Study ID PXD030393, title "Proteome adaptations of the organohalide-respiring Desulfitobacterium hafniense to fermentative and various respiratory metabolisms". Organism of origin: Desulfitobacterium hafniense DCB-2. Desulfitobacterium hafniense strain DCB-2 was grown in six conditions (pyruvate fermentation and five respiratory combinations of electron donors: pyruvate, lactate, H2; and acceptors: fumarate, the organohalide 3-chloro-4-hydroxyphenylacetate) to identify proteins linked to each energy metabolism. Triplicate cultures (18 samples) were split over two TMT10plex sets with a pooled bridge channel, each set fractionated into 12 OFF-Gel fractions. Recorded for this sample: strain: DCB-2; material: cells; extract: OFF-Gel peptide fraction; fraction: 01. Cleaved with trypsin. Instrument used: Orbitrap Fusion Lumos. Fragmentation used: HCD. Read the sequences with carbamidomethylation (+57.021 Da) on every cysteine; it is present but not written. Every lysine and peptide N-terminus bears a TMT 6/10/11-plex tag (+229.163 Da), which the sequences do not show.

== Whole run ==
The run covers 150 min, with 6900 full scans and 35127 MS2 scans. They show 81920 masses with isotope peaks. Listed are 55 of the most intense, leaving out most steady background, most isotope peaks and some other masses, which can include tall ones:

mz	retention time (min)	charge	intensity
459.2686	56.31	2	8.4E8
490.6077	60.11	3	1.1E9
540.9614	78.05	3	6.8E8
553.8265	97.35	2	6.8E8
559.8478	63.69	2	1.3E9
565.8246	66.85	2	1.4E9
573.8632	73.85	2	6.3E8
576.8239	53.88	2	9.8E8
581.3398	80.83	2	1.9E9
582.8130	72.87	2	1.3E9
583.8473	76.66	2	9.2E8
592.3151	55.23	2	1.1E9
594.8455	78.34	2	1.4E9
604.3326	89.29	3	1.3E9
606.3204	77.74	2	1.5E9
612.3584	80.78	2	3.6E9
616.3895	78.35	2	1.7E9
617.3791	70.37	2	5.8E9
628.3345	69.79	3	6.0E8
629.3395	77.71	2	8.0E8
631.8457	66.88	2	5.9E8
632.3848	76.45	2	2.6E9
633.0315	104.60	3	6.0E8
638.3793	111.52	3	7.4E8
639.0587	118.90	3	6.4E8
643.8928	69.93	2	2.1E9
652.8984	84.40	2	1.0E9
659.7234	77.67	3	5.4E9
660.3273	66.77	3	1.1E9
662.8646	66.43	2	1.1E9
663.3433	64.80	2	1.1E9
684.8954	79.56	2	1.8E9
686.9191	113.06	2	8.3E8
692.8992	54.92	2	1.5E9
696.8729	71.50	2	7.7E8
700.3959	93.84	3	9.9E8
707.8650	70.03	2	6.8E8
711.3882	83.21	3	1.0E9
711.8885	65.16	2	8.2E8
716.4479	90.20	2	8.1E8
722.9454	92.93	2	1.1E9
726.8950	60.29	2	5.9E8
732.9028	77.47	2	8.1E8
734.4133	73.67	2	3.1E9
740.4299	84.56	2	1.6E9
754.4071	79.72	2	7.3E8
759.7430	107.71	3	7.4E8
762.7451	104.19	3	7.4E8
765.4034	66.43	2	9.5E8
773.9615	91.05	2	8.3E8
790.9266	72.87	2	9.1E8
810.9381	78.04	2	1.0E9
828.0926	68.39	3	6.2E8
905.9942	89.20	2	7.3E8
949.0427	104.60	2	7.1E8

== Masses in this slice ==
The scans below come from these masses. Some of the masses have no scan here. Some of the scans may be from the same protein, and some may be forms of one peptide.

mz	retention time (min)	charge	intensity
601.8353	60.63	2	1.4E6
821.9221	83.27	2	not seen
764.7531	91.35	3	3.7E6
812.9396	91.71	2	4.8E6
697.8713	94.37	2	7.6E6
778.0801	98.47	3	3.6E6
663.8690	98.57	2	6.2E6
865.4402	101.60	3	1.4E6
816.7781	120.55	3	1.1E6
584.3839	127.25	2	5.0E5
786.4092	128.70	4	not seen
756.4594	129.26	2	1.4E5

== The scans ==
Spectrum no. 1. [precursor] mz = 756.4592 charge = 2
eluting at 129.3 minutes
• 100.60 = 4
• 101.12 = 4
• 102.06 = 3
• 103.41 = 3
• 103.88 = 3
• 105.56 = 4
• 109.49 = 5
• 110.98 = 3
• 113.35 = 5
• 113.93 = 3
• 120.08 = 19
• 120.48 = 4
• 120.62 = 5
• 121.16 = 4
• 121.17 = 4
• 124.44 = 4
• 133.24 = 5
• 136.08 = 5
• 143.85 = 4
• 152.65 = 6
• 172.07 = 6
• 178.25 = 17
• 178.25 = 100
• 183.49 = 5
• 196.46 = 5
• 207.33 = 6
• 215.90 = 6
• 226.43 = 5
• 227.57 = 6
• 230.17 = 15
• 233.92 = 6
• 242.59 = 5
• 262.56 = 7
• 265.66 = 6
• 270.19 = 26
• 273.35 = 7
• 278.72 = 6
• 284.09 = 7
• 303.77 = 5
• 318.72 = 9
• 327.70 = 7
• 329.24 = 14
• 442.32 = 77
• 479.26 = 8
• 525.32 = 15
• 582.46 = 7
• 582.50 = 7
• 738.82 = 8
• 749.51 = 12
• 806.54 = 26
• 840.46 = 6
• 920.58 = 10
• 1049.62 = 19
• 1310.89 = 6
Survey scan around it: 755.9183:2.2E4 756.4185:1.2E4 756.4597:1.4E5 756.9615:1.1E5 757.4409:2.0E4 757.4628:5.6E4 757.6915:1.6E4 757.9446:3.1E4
Likeliest peptide: VIPPLGNEFIAL (0.99)
Protein: Polar amino acid ABC transporter, inner membrane subunit (Dhaf_4751, B8FYZ4)
Labelled peaks: b2 (442.32), b6 (806.54), immonium F (120.08), b8 (1049.62), tag ion (230.17), b1 (329.24), b5 (749.51), b7 (920.58), int PPLGN (479.26), immonium E (102.06)

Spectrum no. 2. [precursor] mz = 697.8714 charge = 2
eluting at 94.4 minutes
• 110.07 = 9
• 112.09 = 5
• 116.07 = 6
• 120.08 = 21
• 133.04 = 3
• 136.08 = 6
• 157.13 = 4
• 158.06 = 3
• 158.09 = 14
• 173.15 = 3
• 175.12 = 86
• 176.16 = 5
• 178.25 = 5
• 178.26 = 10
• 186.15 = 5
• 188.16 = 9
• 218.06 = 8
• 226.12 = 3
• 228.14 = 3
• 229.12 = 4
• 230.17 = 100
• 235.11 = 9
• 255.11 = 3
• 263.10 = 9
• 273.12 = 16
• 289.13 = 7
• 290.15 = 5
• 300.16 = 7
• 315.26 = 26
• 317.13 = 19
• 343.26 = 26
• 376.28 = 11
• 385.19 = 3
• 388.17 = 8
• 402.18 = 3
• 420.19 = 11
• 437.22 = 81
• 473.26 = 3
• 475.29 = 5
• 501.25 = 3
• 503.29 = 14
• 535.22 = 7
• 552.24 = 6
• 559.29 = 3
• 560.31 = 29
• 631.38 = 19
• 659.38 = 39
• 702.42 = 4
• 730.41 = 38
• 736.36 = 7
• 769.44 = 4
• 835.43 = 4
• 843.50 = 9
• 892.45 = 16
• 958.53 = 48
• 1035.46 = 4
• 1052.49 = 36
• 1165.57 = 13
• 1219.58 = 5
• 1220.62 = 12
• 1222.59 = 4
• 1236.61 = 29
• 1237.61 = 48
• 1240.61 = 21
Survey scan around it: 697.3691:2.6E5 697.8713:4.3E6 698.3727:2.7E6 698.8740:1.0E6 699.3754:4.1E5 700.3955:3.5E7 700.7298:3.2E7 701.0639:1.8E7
Likeliest peptide: ICGVALDFDR (0.99)
Protein: Radical SAM domain protein (Dhaf_4172, B8FTT8)
Labelled peaks: tag ion (230.17), y1 (175.12), y3 (437.22), b7 (958.53), b4 (659.38), b5 (730.41), y9 (1052.49), b3 (560.31), a1 (315.26), b1 (343.26), immonium F (120.08), a4 (631.38), int CGV (317.13), y8 (892.45), y2-NH3 (273.12), b2 (503.29), y1-NH3 (158.09), b9 (1220.62), y3-NH3 (420.19), int DF-CO (235.11), int DF (263.10), b6 (843.50), int CGVA (388.17), int CG (218.06), y6 (736.36), int ALD (300.16), y4-NH3 (535.22), y4 (552.24), a2 (475.29), y2 (290.15), immonium R-NH3 (112.09), int LD (229.12), a5 (702.42), y7 (835.43), y9-NH3 (1035.46), int GVA (228.14), immonium C(cam) (133.04)

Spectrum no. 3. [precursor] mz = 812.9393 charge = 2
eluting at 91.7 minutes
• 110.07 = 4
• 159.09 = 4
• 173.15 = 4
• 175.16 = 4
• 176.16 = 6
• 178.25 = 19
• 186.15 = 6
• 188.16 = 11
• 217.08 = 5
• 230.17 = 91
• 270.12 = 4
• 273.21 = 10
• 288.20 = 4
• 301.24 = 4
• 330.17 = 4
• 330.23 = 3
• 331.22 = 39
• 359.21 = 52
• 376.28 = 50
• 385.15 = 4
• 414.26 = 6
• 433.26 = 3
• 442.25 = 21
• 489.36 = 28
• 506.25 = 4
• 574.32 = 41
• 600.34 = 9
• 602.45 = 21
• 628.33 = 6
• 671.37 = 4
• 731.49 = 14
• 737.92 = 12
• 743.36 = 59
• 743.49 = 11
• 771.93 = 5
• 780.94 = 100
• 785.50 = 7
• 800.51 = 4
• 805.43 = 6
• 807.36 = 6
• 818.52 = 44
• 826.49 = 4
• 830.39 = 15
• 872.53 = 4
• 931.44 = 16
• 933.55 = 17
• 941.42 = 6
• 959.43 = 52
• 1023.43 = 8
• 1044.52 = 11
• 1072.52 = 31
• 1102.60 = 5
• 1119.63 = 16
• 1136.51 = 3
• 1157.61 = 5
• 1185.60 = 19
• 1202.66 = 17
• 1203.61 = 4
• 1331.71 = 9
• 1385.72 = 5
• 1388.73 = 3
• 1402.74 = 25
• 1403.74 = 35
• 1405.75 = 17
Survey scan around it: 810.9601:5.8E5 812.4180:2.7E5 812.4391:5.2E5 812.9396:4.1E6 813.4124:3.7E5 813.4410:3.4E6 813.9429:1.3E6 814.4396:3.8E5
Likeliest peptide: EM[Oxidation]WDSELLK (0.99)
Protein: Radical SAM domain protein (Dhaf_4172, B8FTT8)
Labelled peaks: precursor-CH4SO++ (780.94), tag ion (230.17), b4-CH4SO (743.36), b1 (359.21), b6-CH4SO (959.43), y1 (376.28), y5 (818.52), a1 (331.22), b7-CH4SO (1072.52), y2 (489.36), y3 (602.45), b2-CH4SO (442.25), b8-CH4SO (1185.60), y6 (933.55), y8-CH4SO (1202.66), y7 (1119.63), b5-CH4SO (830.39), y4 (731.49), b6 (1023.43), b4 (807.36), b3-CH4SO (628.33), y7-NH3 (1102.60), immonium W (159.09), b2 (506.25), int SEL (330.17), y5-H2O (800.51), b7 (1136.51)

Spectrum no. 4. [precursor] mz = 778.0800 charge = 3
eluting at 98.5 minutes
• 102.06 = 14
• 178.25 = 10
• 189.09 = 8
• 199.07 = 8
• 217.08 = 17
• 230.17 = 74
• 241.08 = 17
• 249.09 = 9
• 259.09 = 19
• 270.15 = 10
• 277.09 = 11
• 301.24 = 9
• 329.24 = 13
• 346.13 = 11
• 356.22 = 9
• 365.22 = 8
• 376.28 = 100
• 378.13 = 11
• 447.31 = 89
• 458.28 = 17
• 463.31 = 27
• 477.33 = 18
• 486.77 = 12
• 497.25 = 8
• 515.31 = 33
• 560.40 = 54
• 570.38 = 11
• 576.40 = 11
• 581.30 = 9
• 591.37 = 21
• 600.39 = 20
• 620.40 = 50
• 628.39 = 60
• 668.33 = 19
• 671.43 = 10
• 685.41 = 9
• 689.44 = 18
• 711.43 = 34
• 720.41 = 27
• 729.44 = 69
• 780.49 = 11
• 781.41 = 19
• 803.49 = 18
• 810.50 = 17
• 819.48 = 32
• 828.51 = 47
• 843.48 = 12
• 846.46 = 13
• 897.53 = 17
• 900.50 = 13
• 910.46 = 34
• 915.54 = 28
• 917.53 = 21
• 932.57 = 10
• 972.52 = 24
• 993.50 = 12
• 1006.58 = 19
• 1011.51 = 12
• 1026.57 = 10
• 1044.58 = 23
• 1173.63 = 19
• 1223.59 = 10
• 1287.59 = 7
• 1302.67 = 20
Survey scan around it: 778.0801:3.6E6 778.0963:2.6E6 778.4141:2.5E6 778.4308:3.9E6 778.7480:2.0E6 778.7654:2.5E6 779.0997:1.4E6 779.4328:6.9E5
Likeliest peptide: GFM[Oxidation]SLETM[Oxidation]ELIVEQSK (0.99)
Protein: Radical SAM domain protein (Dhaf_4172, B8FTT8)
Labelled peaks: y1 (376.28), tag ion (230.17), b6 (910.46), y5 (819.48), y6-NH3 (915.54), y2 (463.31), y4 (720.41), y3 (591.37), b4 (668.33), b5 (781.41), immonium E (102.06), b6-CH4SO (846.46), b7 (1011.51), b7-H2O (993.50), int ETM[Oxidation] (378.13), y6 (932.57), b9-CH4SO (1223.59), int ELI (356.22), b3 (581.30), b9 (1287.59)
Likely interfering peptide: VEGITVSEEELNNELAK (3+, m/z 778.10): y2 (447.31), b2 (458.28), b3 (515.31), y3 (560.40), b4 (628.39), y4 (689.44), b5 (729.44), y5 (803.49), b6 (828.51), y6 (917.53), b8 (1044.58), b9 (1173.63), b10 (1302.67)

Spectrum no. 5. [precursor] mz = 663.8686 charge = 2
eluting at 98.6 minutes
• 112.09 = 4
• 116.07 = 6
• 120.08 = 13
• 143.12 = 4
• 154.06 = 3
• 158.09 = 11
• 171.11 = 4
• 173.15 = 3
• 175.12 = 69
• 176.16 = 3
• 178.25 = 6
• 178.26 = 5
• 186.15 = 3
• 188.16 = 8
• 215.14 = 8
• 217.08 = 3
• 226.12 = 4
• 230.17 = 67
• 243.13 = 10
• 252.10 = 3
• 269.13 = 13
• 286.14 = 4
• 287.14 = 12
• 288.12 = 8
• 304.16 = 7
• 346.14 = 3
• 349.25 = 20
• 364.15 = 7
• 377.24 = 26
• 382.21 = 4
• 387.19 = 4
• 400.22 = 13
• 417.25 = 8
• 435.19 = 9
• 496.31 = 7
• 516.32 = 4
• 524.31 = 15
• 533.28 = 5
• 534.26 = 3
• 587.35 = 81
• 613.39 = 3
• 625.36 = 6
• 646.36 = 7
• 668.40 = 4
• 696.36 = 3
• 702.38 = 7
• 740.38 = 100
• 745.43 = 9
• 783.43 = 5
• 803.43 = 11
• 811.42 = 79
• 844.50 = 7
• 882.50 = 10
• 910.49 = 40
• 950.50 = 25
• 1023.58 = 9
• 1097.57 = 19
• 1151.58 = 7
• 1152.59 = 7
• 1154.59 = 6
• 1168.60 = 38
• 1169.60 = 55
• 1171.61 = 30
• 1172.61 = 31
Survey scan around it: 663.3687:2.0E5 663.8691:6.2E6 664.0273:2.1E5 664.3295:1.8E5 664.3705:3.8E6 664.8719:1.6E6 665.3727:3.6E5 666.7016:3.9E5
Likeliest peptide: FFTDAVLER (0.99)
Protein: UDP-N-acetylmuramate--L-alanine ligase (murC, Q24ZG1)
Labelled peaks: b4 (740.38), y5 (587.35), b5 (811.42), y1 (175.12), tag ion (230.17), b6 (910.49), b1 (377.24), y8 (950.50), a1 (349.25), b2 (524.31), immonium F (120.08), y3-NH3 (400.22), y2-NH3 (287.14), y7 (803.43), y1-NH3 (158.09), a6 (882.50), int LE (243.13), int FTDA (435.19), b7 (1023.58), int LE-CO (215.14), y3 (417.25), int TDA (288.12), y2 (304.16), y6 (702.38), int FTD (364.15), a2 (496.31), b3 (625.36), a5 (783.43), immonium R-NH3 (112.09), int TDAV (387.19), int AV (171.11), int DAV (286.14), int AV-CO (143.12), y4 (516.32), int FTD-H2O (346.14), int TD (217.08)

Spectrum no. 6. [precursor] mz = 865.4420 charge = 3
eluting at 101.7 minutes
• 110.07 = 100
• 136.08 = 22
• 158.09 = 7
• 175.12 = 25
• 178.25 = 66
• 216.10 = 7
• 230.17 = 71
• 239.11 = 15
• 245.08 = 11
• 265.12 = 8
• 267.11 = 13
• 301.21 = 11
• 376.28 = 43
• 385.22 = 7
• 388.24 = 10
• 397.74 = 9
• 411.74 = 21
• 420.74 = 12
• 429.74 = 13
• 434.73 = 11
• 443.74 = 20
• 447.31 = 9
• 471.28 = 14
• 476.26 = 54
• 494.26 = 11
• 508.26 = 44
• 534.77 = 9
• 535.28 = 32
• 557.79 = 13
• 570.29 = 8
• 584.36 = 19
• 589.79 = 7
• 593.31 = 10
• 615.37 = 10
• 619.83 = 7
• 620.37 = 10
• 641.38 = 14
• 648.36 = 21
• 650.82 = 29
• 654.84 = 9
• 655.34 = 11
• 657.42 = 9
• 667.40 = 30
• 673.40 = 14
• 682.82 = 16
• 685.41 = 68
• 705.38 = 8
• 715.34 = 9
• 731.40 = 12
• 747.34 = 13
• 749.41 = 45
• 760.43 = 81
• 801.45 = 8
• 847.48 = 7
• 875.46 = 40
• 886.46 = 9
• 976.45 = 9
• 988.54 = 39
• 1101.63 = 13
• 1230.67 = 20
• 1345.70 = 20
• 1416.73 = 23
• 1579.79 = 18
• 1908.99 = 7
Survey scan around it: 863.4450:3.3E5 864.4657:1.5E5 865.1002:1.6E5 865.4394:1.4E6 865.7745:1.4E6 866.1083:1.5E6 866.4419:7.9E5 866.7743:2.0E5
Likeliest peptide: ASM[Oxidation]LTHEYADELIDSGLTNLR (0.99)
Protein: Radical SAM domain protein (Dhaf_4172, B8FTT8)
Labelled peaks: immonium H (110.07), y7 (760.43), tag ion (230.17), b5-CH4SO (685.41), b5 (749.41), b7++ (508.26), y8 (875.46), y9 (988.54), b3 (535.28), y1 (175.12), y13 (1416.73), immonium Y (136.08), b4 (648.36), y12 (1345.70), y11 (1230.67), b6++ (443.74), b4-CH4SO (584.36), y14 (1579.79), b10++ (682.82), int TH (239.11), y6 (673.40), b3-CH4SO (471.28), b11++ (747.34), y10 (1101.63), int HE (267.11), b5-H2O (731.40), b6-H2O++ (434.73), int DE (245.08), b1 (301.21), b2 (388.24), a4 (620.37), b6 (886.46), y3-NH3 (385.22), int TN (216.10), b8++ (589.79), y1-NH3 (158.09)

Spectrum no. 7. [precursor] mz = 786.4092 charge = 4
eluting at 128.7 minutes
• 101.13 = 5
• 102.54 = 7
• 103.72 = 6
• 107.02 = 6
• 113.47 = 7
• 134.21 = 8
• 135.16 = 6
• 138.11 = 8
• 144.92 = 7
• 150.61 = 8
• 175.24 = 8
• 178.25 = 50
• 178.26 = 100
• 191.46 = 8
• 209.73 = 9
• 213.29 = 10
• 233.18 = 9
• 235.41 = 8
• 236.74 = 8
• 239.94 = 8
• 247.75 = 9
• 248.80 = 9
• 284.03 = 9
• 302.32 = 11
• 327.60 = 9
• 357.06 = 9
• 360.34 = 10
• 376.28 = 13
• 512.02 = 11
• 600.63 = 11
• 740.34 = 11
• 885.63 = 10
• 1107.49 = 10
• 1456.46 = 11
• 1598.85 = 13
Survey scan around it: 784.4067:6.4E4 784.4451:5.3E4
Likeliest peptide: unassigned

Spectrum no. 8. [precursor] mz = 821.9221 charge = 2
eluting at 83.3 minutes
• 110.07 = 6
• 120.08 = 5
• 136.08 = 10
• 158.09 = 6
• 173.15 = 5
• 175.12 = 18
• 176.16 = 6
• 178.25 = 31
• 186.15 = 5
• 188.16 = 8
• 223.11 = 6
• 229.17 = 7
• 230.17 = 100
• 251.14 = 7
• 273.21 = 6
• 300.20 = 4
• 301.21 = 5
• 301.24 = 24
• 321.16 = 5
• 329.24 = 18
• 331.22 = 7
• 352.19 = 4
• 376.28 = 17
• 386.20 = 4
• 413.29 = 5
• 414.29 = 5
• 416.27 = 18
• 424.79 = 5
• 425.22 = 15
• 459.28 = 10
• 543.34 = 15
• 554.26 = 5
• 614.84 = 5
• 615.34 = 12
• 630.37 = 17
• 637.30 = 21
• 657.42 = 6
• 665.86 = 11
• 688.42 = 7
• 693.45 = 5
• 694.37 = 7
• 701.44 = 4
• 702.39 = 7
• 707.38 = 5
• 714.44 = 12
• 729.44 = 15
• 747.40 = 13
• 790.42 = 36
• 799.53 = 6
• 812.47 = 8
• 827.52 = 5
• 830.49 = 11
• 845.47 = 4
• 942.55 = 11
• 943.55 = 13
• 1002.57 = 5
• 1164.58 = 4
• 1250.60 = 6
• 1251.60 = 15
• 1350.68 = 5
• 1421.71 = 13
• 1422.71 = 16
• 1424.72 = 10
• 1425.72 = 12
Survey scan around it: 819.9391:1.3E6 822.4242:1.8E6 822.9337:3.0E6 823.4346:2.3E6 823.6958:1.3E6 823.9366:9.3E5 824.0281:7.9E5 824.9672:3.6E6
Likeliest peptide: VSLQGLDM[Oxidation]ESYR (0.99)
Protein: Radical SAM domain protein (Dhaf_4172, B8FTT8)
Labelled peaks: tag ion (230.17), a1 (301.24), y5-CH4SO (637.30), y1 (175.12), b1 (329.24), b2 (416.27), y3 (425.22), b7 iso1 (943.55), b5 (714.44), b7 (942.55), immonium Y (136.08), b4 (657.42), a6 (799.53), y11-CH4SO (1250.60), y1-NH3 (158.09), y4 (554.26), b6 (827.52), y2-NH3 (321.16), int SLQG (386.20)

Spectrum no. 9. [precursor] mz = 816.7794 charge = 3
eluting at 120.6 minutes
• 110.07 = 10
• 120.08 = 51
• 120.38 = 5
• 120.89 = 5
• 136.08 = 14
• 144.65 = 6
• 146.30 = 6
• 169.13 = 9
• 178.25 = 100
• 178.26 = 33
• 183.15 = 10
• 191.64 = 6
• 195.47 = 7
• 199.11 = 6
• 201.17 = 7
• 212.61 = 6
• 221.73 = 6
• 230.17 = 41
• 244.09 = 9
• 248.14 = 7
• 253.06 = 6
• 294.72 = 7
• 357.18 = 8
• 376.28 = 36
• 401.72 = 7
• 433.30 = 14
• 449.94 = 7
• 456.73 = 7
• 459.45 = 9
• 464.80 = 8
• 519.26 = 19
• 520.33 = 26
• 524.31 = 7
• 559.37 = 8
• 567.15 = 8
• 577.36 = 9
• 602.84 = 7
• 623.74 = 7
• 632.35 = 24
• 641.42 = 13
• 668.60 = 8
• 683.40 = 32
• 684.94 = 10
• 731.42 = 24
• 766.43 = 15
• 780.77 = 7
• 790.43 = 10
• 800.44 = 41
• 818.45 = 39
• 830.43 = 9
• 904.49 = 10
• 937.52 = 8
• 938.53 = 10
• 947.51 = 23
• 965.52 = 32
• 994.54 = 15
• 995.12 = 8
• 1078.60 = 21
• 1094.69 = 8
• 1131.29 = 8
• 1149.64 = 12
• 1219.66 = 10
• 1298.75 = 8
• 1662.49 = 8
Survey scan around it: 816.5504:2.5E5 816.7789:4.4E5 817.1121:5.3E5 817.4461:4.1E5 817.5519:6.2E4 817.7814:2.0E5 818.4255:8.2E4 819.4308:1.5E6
Likeliest peptide: DSSLVSFIALQDLM[Oxidation]YSGK (0.99)
Protein: Polar amino acid ABC transporter, inner membrane subunit (Dhaf_4751, B8FYZ4)
Labelled peaks: immonium F (120.08), tag ion (230.17), b6-H2O (800.44), b6 (818.45), y1 (376.28), y4 (683.40), b7 (965.52), y3 (520.33), b4 (632.35), b5 (731.42), b7-H2O (947.51), b8 (1078.60), b3 (519.26), y7-CH4SO (994.54), y5-CH4SO (766.43), y2 (433.30), immonium Y (136.08), b9 (1149.64), y5 (830.43), int QD (244.09), a7 (937.52), int LQD (357.18)

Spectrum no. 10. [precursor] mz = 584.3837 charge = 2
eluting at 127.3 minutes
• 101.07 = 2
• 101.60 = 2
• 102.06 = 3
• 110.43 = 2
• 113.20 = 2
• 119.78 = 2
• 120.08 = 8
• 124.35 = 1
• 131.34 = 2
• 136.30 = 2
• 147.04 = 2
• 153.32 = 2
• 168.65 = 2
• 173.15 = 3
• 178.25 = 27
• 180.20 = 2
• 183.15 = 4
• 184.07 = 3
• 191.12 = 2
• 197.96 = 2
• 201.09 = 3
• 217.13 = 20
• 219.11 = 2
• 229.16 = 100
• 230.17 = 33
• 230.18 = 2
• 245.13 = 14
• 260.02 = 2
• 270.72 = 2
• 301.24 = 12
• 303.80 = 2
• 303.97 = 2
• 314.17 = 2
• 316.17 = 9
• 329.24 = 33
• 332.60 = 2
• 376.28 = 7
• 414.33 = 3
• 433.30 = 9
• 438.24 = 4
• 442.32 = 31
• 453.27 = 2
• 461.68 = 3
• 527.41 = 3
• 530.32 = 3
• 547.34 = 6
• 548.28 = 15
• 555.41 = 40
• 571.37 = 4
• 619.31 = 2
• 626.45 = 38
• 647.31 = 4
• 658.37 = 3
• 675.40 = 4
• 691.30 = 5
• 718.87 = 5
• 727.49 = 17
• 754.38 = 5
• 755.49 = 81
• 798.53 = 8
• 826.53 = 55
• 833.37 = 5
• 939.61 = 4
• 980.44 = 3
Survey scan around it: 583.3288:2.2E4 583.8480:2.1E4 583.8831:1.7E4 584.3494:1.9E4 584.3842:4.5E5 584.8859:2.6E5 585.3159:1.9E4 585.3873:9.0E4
Likeliest peptide: VLLAEALPL (0.99)
Protein: Radical SAM domain protein (Dhaf_4172, B8FTT8)
Labelled peaks: y2 (229.16), b5 (755.49), b6 (826.53), b3 (555.41), b4 (626.45), b1 (329.24), tag ion (230.17), b2 (442.32), a5 (727.49), a1 (301.24), a6 (798.53), b7 (939.61), a3 (527.41), immonium E (102.06), a2 (414.33), int AE (201.09), int LAE (314.17)

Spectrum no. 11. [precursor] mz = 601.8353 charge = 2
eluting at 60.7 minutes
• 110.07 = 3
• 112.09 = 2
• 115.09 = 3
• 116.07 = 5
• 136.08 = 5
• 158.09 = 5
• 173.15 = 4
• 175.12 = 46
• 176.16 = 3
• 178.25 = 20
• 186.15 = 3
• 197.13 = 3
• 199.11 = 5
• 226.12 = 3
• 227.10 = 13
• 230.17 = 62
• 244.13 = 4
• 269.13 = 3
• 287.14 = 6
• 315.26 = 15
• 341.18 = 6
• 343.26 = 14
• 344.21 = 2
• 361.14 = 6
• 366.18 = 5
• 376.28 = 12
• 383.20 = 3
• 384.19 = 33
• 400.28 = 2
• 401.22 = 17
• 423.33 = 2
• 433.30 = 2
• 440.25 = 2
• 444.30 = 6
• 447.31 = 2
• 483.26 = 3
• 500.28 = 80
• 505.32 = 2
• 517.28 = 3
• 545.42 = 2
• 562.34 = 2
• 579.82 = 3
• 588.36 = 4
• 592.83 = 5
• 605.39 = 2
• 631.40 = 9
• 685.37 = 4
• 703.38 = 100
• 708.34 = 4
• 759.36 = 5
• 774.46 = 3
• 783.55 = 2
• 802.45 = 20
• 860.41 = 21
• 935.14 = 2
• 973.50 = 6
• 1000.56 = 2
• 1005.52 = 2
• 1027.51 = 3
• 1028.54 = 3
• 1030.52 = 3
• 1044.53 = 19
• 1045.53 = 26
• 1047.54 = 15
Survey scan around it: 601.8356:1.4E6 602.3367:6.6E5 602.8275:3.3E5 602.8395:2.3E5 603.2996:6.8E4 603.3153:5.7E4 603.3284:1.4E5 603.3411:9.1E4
Likeliest peptide: ITGSDVPER (0.99)
Protein: UDP-N-acetylmuramate--L-alanine ligase (murC, Q24ZG1)
Labelled peaks: b5 (703.38), y4 (500.28), tag ion (230.17), y1 (175.12), y3-NH3 (384.19), y8 (860.41), b6 (802.45), y3 (401.22), a1 (315.26), b1 (343.26), int PE (227.10), int TGSD (361.14), b2 (444.30), y2-NH3 (287.14), int PE-CO (199.11), y7 (759.36), precursor-H2O++ (592.83), y1-NH3 (158.09), b4 (588.36), b5-H2O (685.37), y4-NH3 (483.26), a6 (774.46), b8 (1028.54), y3-H2O (383.20), int VP (197.13), a8 (1000.56), immonium R-NH3 (112.09)

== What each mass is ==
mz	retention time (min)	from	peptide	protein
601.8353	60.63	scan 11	ITGSDVPER	murC
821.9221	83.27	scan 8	VSLQGLDM[Oxidation]ESYR	Radical SAM domain protein (B8FTT8)
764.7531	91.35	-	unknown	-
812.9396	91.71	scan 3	EM[Oxidation]WDSELLK	Radical SAM domain protein (B8FTT8)
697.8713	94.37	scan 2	ICGVALDFDR	Radical SAM domain protein (B8FTT8)
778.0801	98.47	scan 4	GFM[Oxidation]SLETM[Oxidation]ELIVEQSK	Radical SAM domain protein (B8FTT8)
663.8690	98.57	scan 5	FFTDAVLER	murC
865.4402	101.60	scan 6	ASM[Oxidation]LTHEYADELIDSGLTNLR	Radical SAM domain protein (B8FTT8)
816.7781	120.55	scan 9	DSSLVSFIALQDLM[Oxidation]YSGK	Polar amino acid ABC transporter, inner membrane subunit (B8FYZ4)
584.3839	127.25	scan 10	VLLAEALPL	Radical SAM domain protein (B8FTT8)
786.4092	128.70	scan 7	unknown	-
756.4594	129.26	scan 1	VIPPLGNEFIAL	Polar amino acid ABC transporter, inner membrane subunit (B8FYZ4)

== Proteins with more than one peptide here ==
- Scans 1 and 9: 2 peptides of Polar amino acid ABC transporter, inner membrane subunit (Dhaf_4751, B8FYZ4). These scans cover residues 149-160 and 163-180 of its 224 residues.
- Scans 2, 3, 4, 6, 8 and 10: 6 peptides of Radical SAM domain protein (Dhaf_4172, B8FTT8). These scans cover residues 14-22, 61-76, 120-152, 154-163 and 284-292 of its 338 residues.
- Scans 5 and 11: 2 peptides of UDP-N-acetylmuramate--L-alanine ligase (murC, Q24ZG1). These scans cover residues 30-47 of its 449 residues.